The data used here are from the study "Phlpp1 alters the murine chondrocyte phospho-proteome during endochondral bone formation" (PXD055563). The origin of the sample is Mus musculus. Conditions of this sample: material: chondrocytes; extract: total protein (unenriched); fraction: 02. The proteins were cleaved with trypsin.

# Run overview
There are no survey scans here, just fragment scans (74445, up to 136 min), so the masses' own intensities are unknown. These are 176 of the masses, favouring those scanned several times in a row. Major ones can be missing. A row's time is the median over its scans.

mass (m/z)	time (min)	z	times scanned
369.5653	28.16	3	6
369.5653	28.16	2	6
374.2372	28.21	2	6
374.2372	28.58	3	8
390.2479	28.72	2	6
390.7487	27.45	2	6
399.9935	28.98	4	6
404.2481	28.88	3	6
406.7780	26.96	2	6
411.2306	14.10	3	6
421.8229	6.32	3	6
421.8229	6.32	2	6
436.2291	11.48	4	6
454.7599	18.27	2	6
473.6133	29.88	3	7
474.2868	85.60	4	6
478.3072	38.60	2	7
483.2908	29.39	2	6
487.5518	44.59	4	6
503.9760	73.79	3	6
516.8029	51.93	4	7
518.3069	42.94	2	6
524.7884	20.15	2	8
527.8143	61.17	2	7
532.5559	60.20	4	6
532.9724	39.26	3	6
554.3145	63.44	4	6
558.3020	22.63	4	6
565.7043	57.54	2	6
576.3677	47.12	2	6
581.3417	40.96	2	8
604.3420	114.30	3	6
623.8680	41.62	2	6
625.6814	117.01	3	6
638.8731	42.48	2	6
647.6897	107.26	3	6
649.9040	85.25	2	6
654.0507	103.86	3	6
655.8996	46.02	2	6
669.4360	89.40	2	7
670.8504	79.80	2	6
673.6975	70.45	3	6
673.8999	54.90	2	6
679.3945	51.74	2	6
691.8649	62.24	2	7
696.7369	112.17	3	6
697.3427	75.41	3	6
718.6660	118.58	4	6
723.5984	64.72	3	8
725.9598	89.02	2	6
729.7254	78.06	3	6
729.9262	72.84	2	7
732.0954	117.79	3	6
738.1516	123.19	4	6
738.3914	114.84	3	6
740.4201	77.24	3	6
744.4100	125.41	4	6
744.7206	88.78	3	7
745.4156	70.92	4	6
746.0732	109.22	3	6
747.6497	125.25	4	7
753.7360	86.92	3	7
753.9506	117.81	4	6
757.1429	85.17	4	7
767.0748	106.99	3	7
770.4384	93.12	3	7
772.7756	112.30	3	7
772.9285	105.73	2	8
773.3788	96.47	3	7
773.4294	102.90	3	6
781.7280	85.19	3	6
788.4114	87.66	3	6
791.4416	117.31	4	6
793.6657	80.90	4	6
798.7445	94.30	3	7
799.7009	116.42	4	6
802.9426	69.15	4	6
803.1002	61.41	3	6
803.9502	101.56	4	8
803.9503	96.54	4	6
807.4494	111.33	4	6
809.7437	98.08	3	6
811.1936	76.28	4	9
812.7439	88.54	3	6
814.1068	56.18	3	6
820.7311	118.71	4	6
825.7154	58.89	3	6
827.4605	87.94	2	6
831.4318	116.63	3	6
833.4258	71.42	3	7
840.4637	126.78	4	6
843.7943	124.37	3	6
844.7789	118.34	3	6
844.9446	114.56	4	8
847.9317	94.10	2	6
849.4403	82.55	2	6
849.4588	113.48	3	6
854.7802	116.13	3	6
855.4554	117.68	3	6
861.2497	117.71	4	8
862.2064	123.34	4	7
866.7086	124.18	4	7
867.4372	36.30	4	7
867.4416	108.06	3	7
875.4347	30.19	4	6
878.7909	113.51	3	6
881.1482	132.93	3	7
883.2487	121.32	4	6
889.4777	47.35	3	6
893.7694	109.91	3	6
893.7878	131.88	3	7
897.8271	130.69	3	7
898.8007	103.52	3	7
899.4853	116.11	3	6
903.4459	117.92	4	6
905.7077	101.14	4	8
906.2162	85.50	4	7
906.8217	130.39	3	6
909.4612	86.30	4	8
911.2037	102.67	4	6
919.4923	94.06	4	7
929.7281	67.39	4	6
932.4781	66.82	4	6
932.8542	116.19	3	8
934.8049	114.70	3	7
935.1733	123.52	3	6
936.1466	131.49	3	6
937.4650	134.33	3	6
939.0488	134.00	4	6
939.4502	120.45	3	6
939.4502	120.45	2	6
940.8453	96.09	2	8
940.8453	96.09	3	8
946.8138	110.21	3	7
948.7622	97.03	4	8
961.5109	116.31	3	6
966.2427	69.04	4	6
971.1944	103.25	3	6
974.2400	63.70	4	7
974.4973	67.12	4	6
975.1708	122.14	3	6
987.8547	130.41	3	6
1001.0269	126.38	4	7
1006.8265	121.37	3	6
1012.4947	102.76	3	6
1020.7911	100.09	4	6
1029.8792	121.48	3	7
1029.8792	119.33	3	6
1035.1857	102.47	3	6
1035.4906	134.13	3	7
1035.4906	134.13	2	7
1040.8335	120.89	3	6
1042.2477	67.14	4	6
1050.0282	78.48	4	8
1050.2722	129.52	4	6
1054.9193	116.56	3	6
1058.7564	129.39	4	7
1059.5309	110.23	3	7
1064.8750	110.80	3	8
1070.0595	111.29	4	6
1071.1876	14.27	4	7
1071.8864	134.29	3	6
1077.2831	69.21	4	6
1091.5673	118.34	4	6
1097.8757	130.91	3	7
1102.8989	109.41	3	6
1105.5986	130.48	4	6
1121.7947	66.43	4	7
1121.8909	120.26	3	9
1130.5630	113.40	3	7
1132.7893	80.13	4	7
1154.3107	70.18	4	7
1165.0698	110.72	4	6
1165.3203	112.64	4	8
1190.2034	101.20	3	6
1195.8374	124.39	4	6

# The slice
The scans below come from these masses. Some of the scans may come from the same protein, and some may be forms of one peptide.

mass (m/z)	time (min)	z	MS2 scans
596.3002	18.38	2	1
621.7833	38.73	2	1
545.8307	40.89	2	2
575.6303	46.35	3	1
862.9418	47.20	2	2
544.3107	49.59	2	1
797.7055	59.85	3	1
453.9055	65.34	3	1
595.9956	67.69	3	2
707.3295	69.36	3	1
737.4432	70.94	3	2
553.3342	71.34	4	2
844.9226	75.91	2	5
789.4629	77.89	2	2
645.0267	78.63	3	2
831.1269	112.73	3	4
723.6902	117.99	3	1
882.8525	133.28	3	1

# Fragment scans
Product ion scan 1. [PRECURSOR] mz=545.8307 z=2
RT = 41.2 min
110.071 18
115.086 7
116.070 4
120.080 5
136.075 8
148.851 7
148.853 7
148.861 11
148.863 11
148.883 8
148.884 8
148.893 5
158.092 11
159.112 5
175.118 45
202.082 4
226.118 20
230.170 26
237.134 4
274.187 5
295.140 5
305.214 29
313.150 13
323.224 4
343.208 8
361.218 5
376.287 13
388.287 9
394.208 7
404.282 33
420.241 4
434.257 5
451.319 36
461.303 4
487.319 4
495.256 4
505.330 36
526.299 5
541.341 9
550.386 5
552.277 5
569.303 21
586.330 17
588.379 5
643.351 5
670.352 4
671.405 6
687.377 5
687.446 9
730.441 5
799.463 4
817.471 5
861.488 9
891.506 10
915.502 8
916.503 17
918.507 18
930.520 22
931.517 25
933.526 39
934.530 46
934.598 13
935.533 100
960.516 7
Interpreted peaks: y1-NH3 = 158.09, y1 = 175.12, y2 = 274.19, int(PQS-H2O) = 295.14, whole tag = 305.21, int(PQS) = 313.15, y3-H2O = 343.21, y3 = 361.22, a1 = 376.29, b1 = 404.28, b2-H2O = 487.32, b2 = 505.33, y5-NH3 = 569.30, y5 = 586.33, y6-NH3 = 670.35, y6 = 687.38, b4 = 730.44, b5-H2O = 799.46, b5 = 817.47
Candidate: [TMTpro]-VTPQSVR, near certain, 98%
Source protein: Large ribosomal subunit protein uL30-like 1 (Rpl7l1, Q9D8M4)

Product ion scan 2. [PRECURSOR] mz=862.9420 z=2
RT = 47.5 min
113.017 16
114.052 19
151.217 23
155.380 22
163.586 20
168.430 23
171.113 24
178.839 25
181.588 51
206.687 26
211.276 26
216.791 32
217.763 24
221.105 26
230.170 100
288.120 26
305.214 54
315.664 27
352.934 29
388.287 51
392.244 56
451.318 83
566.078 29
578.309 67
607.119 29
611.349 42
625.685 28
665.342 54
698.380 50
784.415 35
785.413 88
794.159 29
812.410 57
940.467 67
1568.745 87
Interpreted peaks: whole tag = 305.21, b1 = 392.24, y1 = 451.32, b3 = 578.31, y2 = 611.35, b4 = 665.34, y3 = 698.38, a5 = 784.42, y4 = 785.41, b5 = 812.41, b6 = 940.47
Candidate: [TMTpro]-SGESFQSSC[Carbamidomethyl]K[TMTpro], near certain, 99%
Source protein: CCN family member 2 (Ccn2, P29268)

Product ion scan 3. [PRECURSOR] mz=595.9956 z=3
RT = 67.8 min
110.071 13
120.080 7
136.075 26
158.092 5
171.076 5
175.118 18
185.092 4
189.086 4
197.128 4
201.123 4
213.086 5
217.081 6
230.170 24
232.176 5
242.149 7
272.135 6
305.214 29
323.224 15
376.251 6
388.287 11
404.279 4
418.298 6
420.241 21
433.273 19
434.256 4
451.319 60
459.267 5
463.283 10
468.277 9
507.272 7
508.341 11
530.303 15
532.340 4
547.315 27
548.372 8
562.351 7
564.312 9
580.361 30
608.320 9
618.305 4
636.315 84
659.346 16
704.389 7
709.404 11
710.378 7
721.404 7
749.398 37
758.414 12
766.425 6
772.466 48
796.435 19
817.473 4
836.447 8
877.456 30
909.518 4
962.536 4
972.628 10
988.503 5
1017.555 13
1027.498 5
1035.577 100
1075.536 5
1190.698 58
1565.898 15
Interpreted peaks: whole tag = 305.21, b1 = 420.24, y1 = 451.32, b2 = 507.27, y2-H2O = 562.35, y2 = 580.36, a3 = 608.32, b3-H2O = 618.31, b3 = 636.32, y3 = 709.40, a4 = 721.40, b4 = 749.40, y4 = 796.44, b5 = 877.46, y5 = 909.52
Candidate: [TMTpro]-DSELQLSEEK[TMTpro], near certain, 99%
Source protein: Serine/threonine-protein phosphatase 4 regulatory subunit 2 (Ppp4r2, Q0VGB7)

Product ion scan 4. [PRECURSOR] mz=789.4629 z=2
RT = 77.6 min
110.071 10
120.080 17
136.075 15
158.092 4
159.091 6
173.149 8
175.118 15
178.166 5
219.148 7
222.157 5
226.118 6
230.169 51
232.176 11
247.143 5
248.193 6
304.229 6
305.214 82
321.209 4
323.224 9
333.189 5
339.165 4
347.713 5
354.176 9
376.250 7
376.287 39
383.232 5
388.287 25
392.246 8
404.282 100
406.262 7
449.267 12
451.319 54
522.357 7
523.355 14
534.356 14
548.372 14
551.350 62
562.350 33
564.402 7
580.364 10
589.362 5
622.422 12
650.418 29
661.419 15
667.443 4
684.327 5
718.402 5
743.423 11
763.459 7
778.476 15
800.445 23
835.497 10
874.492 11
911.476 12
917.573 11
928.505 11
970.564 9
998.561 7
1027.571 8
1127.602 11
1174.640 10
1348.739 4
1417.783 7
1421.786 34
Interpreted peaks: Imm-F = 120.08, Imm-Y = 136.08, int(FV-CO) = 219.15, int(FV) = 247.14, whole tag = 305.21, a1 = 376.29, b1 = 404.28, y1 = 451.32, a2 = 523.36, b2 = 551.35, y2-H2O = 562.35, y2 = 580.36, a3 = 622.42, b3 = 650.42, y3 = 743.42, b4 = 778.48, y4 = 800.45, b5 = 835.50, y5-NH3 = 911.48, y5 = 928.51, a6 = 970.56, b6 = 998.56, y6 = 1027.57, b7 = 1127.60, y7 = 1174.64
Candidate: [TMTpro]-VFVQGYEK[TMTpro], near certain, 99%
Source protein: Tyrosine--tRNA ligase, cytoplasmic (Yars1, Q91WQ3)

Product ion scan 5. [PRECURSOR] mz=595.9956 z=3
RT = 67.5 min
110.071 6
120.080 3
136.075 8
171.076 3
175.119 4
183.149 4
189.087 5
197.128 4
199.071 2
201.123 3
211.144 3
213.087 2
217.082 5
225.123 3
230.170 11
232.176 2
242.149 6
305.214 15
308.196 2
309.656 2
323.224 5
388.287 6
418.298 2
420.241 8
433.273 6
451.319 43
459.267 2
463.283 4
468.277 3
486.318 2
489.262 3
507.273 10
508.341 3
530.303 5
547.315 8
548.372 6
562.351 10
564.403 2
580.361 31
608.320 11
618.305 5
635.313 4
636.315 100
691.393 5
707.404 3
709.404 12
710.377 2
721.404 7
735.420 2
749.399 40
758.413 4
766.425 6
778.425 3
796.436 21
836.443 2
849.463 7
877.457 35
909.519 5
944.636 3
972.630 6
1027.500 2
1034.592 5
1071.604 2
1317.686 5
Same precursor as scan 3 and at about the same time. The peaks in common include scan 3's b3, b4, b5, y1, y2, y3, y4 and y5.
Interpreted peaks: int(SE-CO) = 189.09, int(SE-H2O) = 199.07, int(LS) = 201.12, int(SE) = 217.08, int(LQ) = 242.15, whole tag = 305.21, b1 = 420.24, y1 = 451.32, b2-H2O = 489.26, b2 = 507.27, y2-H2O = 562.35, y2 = 580.36, a3 = 608.32, b3-H2O = 618.31, b3 = 636.32, y3-H2O = 691.39, y3 = 709.40, a4 = 721.40, b4 = 749.40, y4-H2O = 778.43, y4 = 796.44, a5 = 849.46, b5 = 877.46, y5 = 909.52
Candidate: [TMTpro]-DSELQLSEEK[TMTpro], near certain, 99%
Source protein: Serine/threonine-protein phosphatase 4 regulatory subunit 2 (Ppp4r2, Q0VGB7)

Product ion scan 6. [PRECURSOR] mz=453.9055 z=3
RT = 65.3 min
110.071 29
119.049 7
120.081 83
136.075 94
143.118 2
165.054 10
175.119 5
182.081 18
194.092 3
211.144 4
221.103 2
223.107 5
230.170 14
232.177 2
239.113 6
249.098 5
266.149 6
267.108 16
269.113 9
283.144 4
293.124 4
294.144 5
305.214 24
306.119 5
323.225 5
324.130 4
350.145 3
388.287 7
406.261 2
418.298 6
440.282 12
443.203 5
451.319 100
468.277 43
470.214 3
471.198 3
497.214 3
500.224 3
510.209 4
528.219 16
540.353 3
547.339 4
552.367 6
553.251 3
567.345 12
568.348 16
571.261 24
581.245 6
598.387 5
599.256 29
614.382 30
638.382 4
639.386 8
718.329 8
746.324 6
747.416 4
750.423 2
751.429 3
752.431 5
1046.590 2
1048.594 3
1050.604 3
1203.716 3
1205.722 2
Interpreted peaks: Imm-H = 110.07, Imm-F = 120.08, Imm-Y = 136.08, a2 = 239.11, b2-H2O = 249.10, b2 = 267.11, whole tag = 305.21, b3-H2O = 306.12, b3 = 324.13, a4 = 443.20, y1 = 451.32, b4 = 471.20, a5 = 500.22, b5-H2O = 510.21, b5 = 528.22, a6 = 571.26, b6-H2O = 581.25, b6 = 599.26, y2 = 614.38, a7 = 718.33, b7 = 746.32
Candidate: HEGFGAFYK[TMTpro], near certain, 99%
Source protein: Mitochondrial adenyl nucleotide antiporter SLC25A24 (Slc25a24, Q8BMD8)

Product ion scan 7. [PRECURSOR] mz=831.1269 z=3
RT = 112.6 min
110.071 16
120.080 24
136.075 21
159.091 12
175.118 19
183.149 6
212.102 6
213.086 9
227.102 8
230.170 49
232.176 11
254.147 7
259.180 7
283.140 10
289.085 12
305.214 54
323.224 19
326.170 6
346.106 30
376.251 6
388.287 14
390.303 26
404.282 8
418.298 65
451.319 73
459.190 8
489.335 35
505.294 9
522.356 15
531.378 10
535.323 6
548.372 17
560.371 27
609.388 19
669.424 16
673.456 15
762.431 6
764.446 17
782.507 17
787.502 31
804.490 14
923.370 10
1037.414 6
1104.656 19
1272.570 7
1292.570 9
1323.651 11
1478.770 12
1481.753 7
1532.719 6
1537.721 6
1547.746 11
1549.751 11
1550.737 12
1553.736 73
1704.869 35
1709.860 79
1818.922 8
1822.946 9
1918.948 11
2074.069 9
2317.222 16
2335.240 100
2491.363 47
Interpreted peaks: Imm-F = 120.08, whole tag = 305.21, a1 = 390.30, b1 = 418.30, y1 = 451.32, b2 = 489.34, y2 = 522.36, b3 = 560.37, y3 = 669.42, b4 = 673.46, y4 = 782.51, b5 = 787.50, y11 = 1478.77, y13 = 1704.87, b14 = 1709.86, y14 = 1818.92, b15 = 1822.95, y17 = 2074.07, precursor = 2491.36
Candidate: [TMTpro]-LAALNPESNTSGLDIFAK[TMTpro] plus a sodium ion in place of a proton (+21.982 Da), site not determined, very likely, 90%
Source protein: Chloride intracellular channel protein 1 (Clic1, Q9Z1Q5)

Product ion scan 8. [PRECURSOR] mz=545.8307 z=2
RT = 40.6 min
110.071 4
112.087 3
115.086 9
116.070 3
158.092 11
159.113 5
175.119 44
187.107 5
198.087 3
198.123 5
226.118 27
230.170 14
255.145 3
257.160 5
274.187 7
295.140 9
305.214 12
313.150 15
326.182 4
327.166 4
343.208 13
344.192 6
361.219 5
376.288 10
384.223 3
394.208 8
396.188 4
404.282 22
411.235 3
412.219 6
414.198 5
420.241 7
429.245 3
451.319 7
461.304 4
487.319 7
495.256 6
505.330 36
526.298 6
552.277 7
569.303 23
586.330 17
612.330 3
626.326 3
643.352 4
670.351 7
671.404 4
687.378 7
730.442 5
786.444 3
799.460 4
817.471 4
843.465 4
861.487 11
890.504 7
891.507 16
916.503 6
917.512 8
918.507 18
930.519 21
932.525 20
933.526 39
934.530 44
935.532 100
Same precursor as scan 1. The peaks in common include scan 1's b2, b4, b5, y1, y2, y3, y5 and y6.
Interpreted peaks: Imm-R-NH3 = 112.09, y1-NH3 = 158.09, y1 = 175.12, y2-NH3 = 257.16, y2 = 274.19, int(PQS-H2O) = 295.14, whole tag = 305.21, int(PQS) = 313.15, int(TPQ) = 327.17, y3-H2O = 343.21, y6^2 = 344.19, y3 = 361.22, a1 = 376.29, b1 = 404.28, int(PQSV) = 412.22, int(TPQS) = 414.20, b2-H2O = 487.32, b2 = 505.33, y5-NH3 = 569.30, y5 = 586.33, y6-NH3 = 670.35, y6 = 687.38, b4 = 730.44, b5-H2O = 799.46, b5 = 817.47
Candidate: [TMTpro]-VTPQSVR, near certain, 98%
Source protein: Large ribosomal subunit protein uL30-like 1 (Rpl7l1, Q9D8M4)

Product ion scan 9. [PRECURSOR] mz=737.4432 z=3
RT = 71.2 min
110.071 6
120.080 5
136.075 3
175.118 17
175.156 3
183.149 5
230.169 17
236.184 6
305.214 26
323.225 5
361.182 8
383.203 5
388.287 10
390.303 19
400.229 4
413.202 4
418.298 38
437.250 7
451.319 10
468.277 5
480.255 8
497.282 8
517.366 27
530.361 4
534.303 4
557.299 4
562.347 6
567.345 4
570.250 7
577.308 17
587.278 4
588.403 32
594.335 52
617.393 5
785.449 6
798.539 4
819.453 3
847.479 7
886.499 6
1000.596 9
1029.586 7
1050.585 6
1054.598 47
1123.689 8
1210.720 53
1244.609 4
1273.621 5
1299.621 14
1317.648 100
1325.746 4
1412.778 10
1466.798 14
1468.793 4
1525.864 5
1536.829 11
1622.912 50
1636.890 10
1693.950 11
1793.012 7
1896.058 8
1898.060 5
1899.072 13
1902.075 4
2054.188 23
Interpreted peaks: y1 = 175.12, whole tag = 305.21, y3-NH3 = 383.20, a1 = 390.30, y3 = 400.23, int(PISD) = 413.20, b1 = 418.30, y4-NH3 = 480.26, y4 = 497.28, b2 = 517.37, int(PK[TMTpro]) = 530.36, y7^2 = 562.35, y5-NH3 = 577.31, b3 = 588.40, y5 = 594.34, int(SPK[TMTpro]) = 617.39, b5 = 798.54, y13^2 = 847.48, b7 = 1000.60, y7 = 1123.69, y8 = 1210.72, y9 = 1325.75, y10 = 1412.78, y11 = 1525.86, y12 = 1622.91, y13 = 1693.95, y14 = 1793.01
Candidate: [TMTpro]-IVAPISDSPK[TMTpro]PPPQR, near certain, 99%
Source protein: 6-phosphogluconolactonase (Pgls, Q9CQ60)

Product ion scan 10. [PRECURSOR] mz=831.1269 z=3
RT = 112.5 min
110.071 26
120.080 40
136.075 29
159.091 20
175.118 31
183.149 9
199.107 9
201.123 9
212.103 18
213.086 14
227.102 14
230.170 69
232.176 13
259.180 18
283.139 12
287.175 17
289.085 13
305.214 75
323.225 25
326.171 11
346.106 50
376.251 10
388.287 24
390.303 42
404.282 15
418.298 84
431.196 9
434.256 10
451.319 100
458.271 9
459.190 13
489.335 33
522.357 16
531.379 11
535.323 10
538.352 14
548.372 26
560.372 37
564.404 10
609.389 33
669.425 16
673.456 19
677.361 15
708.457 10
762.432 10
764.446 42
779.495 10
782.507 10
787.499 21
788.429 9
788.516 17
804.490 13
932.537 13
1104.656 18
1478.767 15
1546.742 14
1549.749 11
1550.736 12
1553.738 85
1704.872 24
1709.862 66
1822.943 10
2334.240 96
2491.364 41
Same precursor as scan 7 and at about the same time. The peaks in common include scan 7's b14, b15, y1, y2, y3, y4, y11 and y13.
Interpreted peaks: Imm-F = 120.08, whole tag = 305.21, a1 = 390.30, b1 = 418.30, y1 = 451.32, b2 = 489.34, y2 = 522.36, b3 = 560.37, y3 = 669.43, b4 = 673.46, y4 = 782.51, b5 = 787.50, y11 = 1478.77, y13 = 1704.87, b14 = 1709.86, b15 = 1822.94, precursor = 2491.36
Candidate: [TMTpro]-LAALNPESNTSGLDIFAK[TMTpro] + a sodium ion in place of a proton (+21.982 Da) (site open), very likely, 90%
Source protein: Chloride intracellular channel protein 1 (Clic1, Q9Z1Q5)

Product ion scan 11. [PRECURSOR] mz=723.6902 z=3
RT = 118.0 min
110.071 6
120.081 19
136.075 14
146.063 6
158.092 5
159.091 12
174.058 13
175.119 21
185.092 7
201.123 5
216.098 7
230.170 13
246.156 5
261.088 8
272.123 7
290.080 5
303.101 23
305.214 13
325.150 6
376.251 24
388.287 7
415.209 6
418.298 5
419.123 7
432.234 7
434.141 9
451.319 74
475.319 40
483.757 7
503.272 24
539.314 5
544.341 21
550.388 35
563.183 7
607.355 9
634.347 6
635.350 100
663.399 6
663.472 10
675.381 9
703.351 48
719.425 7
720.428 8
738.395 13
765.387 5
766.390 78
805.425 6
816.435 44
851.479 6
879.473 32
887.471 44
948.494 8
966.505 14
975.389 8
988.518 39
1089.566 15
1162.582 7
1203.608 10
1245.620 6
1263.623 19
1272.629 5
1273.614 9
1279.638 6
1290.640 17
Interpreted peaks: a1 = 146.06, b1 = 174.06, b2 = 303.10, whole tag = 305.21, b3 = 434.14, y1 = 451.32, y2 = 550.39, b4 = 563.18, y3 = 663.47, b8 = 975.39
Candidate: [Acetyl]-MEMEQVNALC[Carbamidomethyl]EELVK[TMTpro], near certain, 99%
Source protein: Exportin-5 (Xpo5, Q924C1)
Probably co-isolated: [TMTpro]-AVC[Carbamidomethyl]MLSNTTAIAEAWAR [z=3] - y1 = 175.12, y2 = 246.16, y3 = 432.23, b2 = 475.32, y4 = 503.27, b3 = 635.35, y6 = 703.35, b4 = 766.39, y7 = 816.44, b5 = 879.47, y8 = 887.47, b6 = 966.51, y9 = 988.52, y10 = 1089.57, y11 = 1203.61, y12 = 1290.64

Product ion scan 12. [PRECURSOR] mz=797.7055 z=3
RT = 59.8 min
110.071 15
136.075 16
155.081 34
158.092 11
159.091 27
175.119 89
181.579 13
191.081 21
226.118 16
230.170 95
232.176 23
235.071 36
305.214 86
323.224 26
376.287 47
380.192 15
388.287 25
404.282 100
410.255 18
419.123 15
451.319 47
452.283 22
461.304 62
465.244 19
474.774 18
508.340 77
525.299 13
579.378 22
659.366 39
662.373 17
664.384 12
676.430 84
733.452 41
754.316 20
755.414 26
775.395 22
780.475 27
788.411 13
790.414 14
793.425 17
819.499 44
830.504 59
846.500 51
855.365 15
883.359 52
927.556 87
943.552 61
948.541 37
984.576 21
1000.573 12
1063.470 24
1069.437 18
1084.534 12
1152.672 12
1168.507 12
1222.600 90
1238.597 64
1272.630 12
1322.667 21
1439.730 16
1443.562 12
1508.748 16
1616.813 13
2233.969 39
Interpreted peaks: y1-NH3 = 158.09, Imm-W = 159.09, y1 = 175.12, whole tag = 305.21, y4^2 = 410.26, b1 = 465.24, y5^2 = 474.77, b3 = 754.32, y4 = 819.50, a4 = 855.37, b4 = 883.36, y5 = 948.54, b5 = 1069.44, b6 = 1168.51, y8 = 1322.67, b8 = 1443.56, y9 = 1508.75
Candidate: [TMTpro]-C[Carbamidomethyl]C[Carbamidomethyl]EEWVC[Carbamidomethyl]DEPK[TMTpro]DR, near certain, 99%
Source protein: CCN family member 2 (Ccn2, P29268)

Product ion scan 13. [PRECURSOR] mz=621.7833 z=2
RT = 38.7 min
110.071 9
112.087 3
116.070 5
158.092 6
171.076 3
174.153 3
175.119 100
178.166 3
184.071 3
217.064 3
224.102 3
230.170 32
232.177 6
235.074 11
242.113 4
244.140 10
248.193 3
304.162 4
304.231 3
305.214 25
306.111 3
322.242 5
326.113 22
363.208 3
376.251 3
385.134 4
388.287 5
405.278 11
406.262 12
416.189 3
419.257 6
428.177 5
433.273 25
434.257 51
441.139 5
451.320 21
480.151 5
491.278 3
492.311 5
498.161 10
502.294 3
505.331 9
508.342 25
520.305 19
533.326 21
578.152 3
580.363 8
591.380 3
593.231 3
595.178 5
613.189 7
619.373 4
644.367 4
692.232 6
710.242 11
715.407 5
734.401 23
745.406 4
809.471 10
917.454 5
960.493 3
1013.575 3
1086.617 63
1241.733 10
Interpreted peaks: Imm-R-NH3 = 112.09, y1-NH3 = 158.09, y1 = 175.12, whole tag = 305.21, y2 = 326.11, int(PDGD) = 385.13, a1 = 406.26, b1 = 434.26, y3 = 441.14, y4-H2O = 480.15, y4 = 498.16, a2 = 505.33, b2 = 533.33, y5-H2O = 595.18, y5 = 613.19, y6-H2O = 692.23, y6 = 710.24, b4 = 745.41, b6 = 917.45
Candidate: [TMTpro]-EVPDGDC[Trioxidation]R, very likely, 90%
Source protein: Fascin (Fscn1, Q61553)

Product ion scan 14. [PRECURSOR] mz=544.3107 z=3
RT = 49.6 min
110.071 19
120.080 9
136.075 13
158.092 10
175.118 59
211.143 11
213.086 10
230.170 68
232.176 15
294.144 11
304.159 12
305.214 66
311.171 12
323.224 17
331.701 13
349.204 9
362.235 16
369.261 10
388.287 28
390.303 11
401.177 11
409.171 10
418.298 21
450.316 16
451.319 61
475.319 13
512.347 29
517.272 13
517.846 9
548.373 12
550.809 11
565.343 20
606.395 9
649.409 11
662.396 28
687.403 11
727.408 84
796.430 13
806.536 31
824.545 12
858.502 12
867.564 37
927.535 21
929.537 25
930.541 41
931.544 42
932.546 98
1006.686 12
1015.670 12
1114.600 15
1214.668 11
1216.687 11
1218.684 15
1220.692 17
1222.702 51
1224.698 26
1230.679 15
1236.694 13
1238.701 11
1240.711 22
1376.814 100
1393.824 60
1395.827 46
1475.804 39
Interpreted peaks: -
Candidate: unidentified

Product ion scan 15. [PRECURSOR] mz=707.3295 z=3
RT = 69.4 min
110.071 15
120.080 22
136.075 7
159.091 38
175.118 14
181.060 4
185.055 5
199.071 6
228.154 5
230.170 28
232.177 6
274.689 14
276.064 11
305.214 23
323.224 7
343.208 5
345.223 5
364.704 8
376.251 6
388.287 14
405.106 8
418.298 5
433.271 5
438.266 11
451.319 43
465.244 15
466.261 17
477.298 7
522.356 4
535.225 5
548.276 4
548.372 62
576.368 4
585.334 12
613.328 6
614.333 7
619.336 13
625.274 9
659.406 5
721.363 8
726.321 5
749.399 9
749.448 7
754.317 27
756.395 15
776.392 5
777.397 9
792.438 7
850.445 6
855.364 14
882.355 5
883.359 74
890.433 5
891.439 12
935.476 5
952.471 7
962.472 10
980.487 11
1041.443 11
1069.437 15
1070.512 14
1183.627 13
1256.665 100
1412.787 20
Compared with scan 12, this peptide measures about 271.13 Da lighter. Recurring here: scan 12's b1, b3, b4 and b5. Shifted by that mass, divided by the ion's charge: scan 12's y4 to 548.37 (y2 here), y4^2 to 274.69 (y2^2 here).
Interpreted peaks: Imm-W = 159.09, y2^2 = 274.69, whole tag = 305.21, int(C[Carbamidomethyl]DE) = 405.11, y1 = 451.32, b1 = 465.24, y2 = 548.37, b2 = 625.27, y3-H2O = 659.41, a3 = 726.32, b3 = 754.32, y4 = 792.44, a4 = 855.36, b4 = 883.36, y5 = 952.47, a5 = 1041.44, b5 = 1069.44
Candidate: [TMTpro]-C[Carbamidomethyl]C[Carbamidomethyl]EEWVC[Carbamidomethyl]DEPK[TMTpro], near certain, 99%
Source protein: CCN family member 2 (Ccn2, P29268)

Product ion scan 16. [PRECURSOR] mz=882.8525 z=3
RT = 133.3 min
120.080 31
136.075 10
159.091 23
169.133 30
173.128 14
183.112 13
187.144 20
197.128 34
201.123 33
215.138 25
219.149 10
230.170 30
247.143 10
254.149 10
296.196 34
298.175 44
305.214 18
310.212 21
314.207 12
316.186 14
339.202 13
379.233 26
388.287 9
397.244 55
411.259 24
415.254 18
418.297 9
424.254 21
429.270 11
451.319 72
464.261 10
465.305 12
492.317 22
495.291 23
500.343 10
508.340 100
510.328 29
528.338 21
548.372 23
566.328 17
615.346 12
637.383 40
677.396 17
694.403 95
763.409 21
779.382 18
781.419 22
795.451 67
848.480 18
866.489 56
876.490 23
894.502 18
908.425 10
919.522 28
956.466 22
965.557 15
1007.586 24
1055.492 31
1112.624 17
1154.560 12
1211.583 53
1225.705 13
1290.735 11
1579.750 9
Interpreted peaks: Imm-F = 120.08, int(PV-CO) = 169.13, a2 = 173.13, b2-H2O = 183.11, int(TL-CO) = 187.14, int(PV) = 197.13, b2 = 201.12, int(TL) = 215.14, int(FV-CO) = 219.15, int(FV) = 247.14, b3-H2O = 296.20, int(TLT-H2O) = 298.18, whole tag = 305.21, int(LPV) = 310.21, b3 = 314.21, int(TLT) = 316.19, b4-H2O = 397.24, int(TLPV) = 411.26, b4 = 415.25, int(PVLN) = 424.25, int(TLTL) = 429.27, y1 = 451.32, int(PVLNA) = 495.29, a5 = 500.34, y2 = 508.34, b5-H2O = 510.33, b5 = 528.34, int(PVLNAA) = 566.33, y3 = 637.38, y4 = 694.40, y5 = 795.45, y14^2 = 848.48, y6 = 866.49, y7 = 965.56, y8 = 1112.62, y9 = 1225.71, b13-H2O = 1290.74
Candidate: VTLTLPVLNAAQSIIFVATGEGK[TMTpro], near certain, 99%
Source protein: 6-phosphogluconolactonase (Pgls, Q9CQ60)

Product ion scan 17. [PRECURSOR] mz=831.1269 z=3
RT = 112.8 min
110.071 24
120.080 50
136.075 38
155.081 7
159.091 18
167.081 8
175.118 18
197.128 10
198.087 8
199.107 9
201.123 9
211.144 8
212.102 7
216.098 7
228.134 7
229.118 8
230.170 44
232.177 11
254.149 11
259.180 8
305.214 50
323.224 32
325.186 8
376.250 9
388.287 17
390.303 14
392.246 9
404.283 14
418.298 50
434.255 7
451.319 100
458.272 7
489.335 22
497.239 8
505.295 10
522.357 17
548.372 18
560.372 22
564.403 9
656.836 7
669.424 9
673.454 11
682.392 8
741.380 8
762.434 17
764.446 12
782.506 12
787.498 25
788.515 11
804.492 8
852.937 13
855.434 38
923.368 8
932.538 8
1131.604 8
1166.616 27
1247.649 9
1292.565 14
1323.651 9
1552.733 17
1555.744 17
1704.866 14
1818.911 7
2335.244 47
Same precursor as scan 7 and at about the same time. A modification may sit on another residue here, which would move the fragments between the two sites. The peaks in common include scan 7's b4, b5, y1, y2, y3, y4, y13 and y14.
Interpreted peaks: Imm-F = 120.08, whole tag = 305.21, int(LNP) = 325.19, a1 = 390.30, b1 = 418.30, y1 = 451.32, b2 = 489.34, y2 = 522.36, b3 = 560.37, y3 = 669.42, b4 = 673.45, y4 = 782.51, b5 = 787.50, y13^2 = 852.94, y13 = 1704.87, y14 = 1818.91
Candidate: [TMTpro]-LAALNPESNTSGLDIFAK[TMTpro] with a sodium ion in place of a proton (+21.982 Da) (unlocalised), very likely, 90%
Source protein: Chloride intracellular channel protein 1 (Clic1, Q9Z1Q5)

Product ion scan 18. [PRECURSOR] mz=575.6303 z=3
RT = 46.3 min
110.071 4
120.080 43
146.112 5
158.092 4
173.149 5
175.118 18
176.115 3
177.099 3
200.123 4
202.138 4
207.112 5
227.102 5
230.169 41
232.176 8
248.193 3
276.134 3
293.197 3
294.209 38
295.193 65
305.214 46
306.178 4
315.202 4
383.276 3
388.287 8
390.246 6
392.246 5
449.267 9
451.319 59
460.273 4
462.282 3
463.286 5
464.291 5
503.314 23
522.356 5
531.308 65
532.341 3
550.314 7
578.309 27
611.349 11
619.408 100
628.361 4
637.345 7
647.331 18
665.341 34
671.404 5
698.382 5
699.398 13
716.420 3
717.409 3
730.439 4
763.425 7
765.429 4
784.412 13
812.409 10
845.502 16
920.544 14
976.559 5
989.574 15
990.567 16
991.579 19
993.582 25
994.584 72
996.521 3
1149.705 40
The same neutral mass as scan 2, in a different charge state. Recurring here: that scan's b1, b3, b4, b5, y1, y2 and y3.
Interpreted peaks: Imm-F = 120.08, whole tag = 305.21, y2^2 = 306.18, b1 = 392.25, b2 = 449.27, y1 = 451.32, a3 = 550.31, b3 = 578.31, y2 = 611.35, a4 = 637.35, b4-H2O = 647.33, b4 = 665.34, y3 = 698.38, a5 = 784.41, b5 = 812.41
Candidate: [TMTpro]-SGESFQSSC[Carbamidomethyl]K[TMTpro], near certain, 99%
Source protein: CCN family member 2 (Ccn2, P29268)

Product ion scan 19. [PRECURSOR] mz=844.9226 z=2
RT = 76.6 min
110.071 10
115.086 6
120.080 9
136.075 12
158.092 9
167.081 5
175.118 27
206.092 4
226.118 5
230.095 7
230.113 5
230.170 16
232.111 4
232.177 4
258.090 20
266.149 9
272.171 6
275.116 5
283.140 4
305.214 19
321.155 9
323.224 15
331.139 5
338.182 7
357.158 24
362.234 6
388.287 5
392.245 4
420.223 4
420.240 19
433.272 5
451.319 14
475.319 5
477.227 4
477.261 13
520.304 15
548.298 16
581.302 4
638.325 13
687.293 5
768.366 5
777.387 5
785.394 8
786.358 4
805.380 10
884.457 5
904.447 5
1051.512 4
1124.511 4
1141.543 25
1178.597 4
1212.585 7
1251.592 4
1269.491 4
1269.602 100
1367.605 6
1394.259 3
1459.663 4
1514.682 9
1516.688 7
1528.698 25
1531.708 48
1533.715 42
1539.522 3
Interpreted peaks: Imm-F = 120.08, Imm-Y = 136.08, y1-NH3 = 158.09, y1 = 175.12, int(GAP) = 226.12, int(PC[Carbamidomethyl]-CO) = 230.10, int(PC[Carbamidomethyl]) = 258.09, whole tag = 305.21, y2-NH3 = 321.16, y2 = 338.18, int(PC[Carbamidomethyl]V) = 357.16, a1 = 392.25, y3-NH3 = 420.22, b1 = 420.24, b2 = 477.26, a3 = 520.30, b3 = 548.30, y5 = 581.30, y6 = 638.33, y7-NH3 = 768.37, a5 = 777.39, y7 = 785.39, b5 = 805.38, y8 = 884.46, b6 = 904.45, b7 = 1051.51, y10-NH3 = 1124.51, y10 = 1141.54, y11 = 1212.59, y12-H2O = 1251.59, y12 = 1269.60
Candidate: [TMTpro]-DGAPC[Carbamidomethyl]VFGGSVYR, near certain, 99%
Source protein: CCN family member 2 (Ccn2, P29268)

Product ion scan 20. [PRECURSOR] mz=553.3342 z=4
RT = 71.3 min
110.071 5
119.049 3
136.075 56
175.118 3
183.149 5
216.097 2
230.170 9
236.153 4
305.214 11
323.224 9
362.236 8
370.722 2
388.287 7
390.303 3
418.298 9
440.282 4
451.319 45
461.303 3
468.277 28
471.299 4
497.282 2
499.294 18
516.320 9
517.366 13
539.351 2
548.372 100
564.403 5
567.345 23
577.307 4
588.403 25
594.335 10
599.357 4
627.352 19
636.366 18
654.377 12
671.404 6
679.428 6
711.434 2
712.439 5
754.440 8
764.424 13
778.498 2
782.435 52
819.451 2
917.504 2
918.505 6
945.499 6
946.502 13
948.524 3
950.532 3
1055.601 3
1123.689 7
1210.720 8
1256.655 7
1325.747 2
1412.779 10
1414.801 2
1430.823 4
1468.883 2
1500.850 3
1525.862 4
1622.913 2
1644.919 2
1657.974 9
The same neutral mass as scan 9, in a different charge state and at about the same time. Recurring here: that scan's y4, y5, y7, y8, y9, y10, y11 and y12.
Interpreted peaks: y1 = 175.12, whole tag = 305.21, a1 = 390.30, b1 = 418.30, y4 = 497.28, b2 = 517.37, y5-NH3 = 577.31, b3 = 588.40, y5 = 594.34, y9-H2O^2 = 654.38, y7 = 1123.69, y8 = 1210.72, y9 = 1325.75, y10 = 1412.78, y11 = 1525.86, y12 = 1622.91
Candidate: [TMTpro]-IVAPISDSPK[TMTpro]PPPQR, near certain, 99%
Source protein: 6-phosphogluconolactonase (Pgls, Q9CQ60)

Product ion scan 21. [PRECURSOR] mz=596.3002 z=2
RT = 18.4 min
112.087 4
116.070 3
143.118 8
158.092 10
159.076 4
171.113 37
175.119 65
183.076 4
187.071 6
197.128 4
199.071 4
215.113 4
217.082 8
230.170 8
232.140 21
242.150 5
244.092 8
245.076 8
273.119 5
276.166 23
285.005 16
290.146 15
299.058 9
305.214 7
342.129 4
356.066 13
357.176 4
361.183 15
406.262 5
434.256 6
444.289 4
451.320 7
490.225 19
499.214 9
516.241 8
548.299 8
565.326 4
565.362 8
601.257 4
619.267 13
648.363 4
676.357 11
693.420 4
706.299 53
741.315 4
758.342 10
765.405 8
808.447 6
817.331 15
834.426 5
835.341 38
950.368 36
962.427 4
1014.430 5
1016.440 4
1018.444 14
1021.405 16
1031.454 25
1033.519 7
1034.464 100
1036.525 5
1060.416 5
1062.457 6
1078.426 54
Interpreted peaks: Imm-R-NH3 = 112.09, y1-NH3 = 158.09, y1 = 175.12, y2-NH3 = 273.12, y2 = 290.15, whole tag = 305.21, a1 = 406.26, b1 = 434.26, y4-NH3 = 499.21, y4 = 516.24, b2 = 548.30, a3 = 648.36, b3 = 676.36, y6-NH3 = 741.32, y6 = 758.34
Candidate: [TMTpro]-ENQPEDR, near certain, 98%
Source protein: Cell division cycle protein 20 homolog (Cdc20, Q9JJ66)

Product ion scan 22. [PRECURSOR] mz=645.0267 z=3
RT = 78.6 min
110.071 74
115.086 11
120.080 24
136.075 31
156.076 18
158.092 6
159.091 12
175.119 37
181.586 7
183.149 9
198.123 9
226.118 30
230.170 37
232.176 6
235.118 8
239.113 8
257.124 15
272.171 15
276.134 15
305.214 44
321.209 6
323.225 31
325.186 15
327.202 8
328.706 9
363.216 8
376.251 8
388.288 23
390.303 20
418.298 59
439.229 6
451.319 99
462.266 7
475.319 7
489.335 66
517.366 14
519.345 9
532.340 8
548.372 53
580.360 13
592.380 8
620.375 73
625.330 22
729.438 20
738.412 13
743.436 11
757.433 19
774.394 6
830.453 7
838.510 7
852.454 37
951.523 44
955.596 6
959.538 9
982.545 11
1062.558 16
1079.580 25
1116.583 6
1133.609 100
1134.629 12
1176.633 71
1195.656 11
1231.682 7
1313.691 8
Interpreted peaks: Imm-H = 110.07, Imm-Y = 136.08, y1-NH3 = 158.09, y1 = 175.12, int(PQ-CO) = 198.12, int(PQ) = 226.12, int(HP) = 235.12, whole tag = 305.21, int(PQV) = 325.19, int(VNI) = 327.20, a1 = 390.30, b1 = 418.30, int(PQVN) = 439.23, y4 = 462.27, b2 = 489.34, a3 = 592.38, b3 = 620.38, y5 = 625.33, a4 = 729.44, y6 = 738.41, b4 = 757.43, y7 = 852.45, y8 = 951.52, b6 = 982.55, y9-NH3 = 1062.56, y9 = 1079.58, y10 = 1176.63, b8 = 1195.66, y11 = 1313.69
Candidate: [TMTpro]-IAMHPQVNIYSVTR, near certain, 99%
Source protein: Fascin (Fscn1, Q61553)

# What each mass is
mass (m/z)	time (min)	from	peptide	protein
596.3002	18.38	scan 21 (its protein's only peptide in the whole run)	[TMTpro]-ENQPEDR	Cdc20 (rests on one peptide)
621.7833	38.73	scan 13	[TMTpro]-EVPDGDC[Trioxidation]R	Fscn1
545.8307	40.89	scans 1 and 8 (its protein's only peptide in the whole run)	[TMTpro]-VTPQSVR	Rpl7l1 (rests on one peptide)
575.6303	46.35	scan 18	[TMTpro]-SGESFQSSC[Carbamidomethyl]K[TMTpro]	Ccn2
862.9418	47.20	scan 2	[TMTpro]-SGESFQSSC[Carbamidomethyl]K[TMTpro]	Ccn2
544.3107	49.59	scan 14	unassigned	-
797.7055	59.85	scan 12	[TMTpro]-C[Carbamidomethyl]C[Carbamidomethyl]EEWVC[Carbamidomethyl]DEPK[TMTpro]DR	Ccn2
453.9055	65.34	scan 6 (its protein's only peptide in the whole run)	HEGFGAFYK[TMTpro]	Slc25a24 (rests on one peptide)
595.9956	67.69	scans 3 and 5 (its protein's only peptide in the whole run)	[TMTpro]-DSELQLSEEK[TMTpro]	Ppp4r2 (rests on one peptide)
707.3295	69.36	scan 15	[TMTpro]-C[Carbamidomethyl]C[Carbamidomethyl]EEWVC[Carbamidomethyl]DEPK[TMTpro]	Ccn2
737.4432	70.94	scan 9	[TMTpro]-IVAPISDSPK[TMTpro]PPPQR	Pgls
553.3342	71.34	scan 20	[TMTpro]-IVAPISDSPK[TMTpro]PPPQR	Pgls
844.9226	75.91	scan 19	[TMTpro]-DGAPC[Carbamidomethyl]VFGGSVYR	Ccn2
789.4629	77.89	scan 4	[TMTpro]-VFVQGYEK[TMTpro]	Yars1
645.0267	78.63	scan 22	[TMTpro]-IAMHPQVNIYSVTR	Fscn1
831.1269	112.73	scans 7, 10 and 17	[TMTpro]-LAALNPESNTSGLDIFAK[TMTpro] with a sodium ion in place of a proton (+21.982 Da) (unlocalised)	Clic1
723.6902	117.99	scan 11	[Acetyl]-MEMEQVNALC[Carbamidomethyl]EELVK[TMTpro]	Xpo5
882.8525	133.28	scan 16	VTLTLPVLNAAQSIIFVATGEGK[TMTpro]	Pgls

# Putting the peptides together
- Scans 2, 12, 15, 18 and 19: 4 peptides of CCN family member 2 (Ccn2, P29268). These scans cover residues 98-120 and 159-171 of its 348 residues.
- Scans 9, 16 and 20: 2 peptides of 6-phosphogluconolactonase (Pgls, Q9CQ60). These scans cover residues 171-208 of its 257 residues.
- Scans 13 and 22: 2 peptides of Fascin (Fscn1, Q61553). These scans cover residues 83-90 and 136-149 of its 493 residues.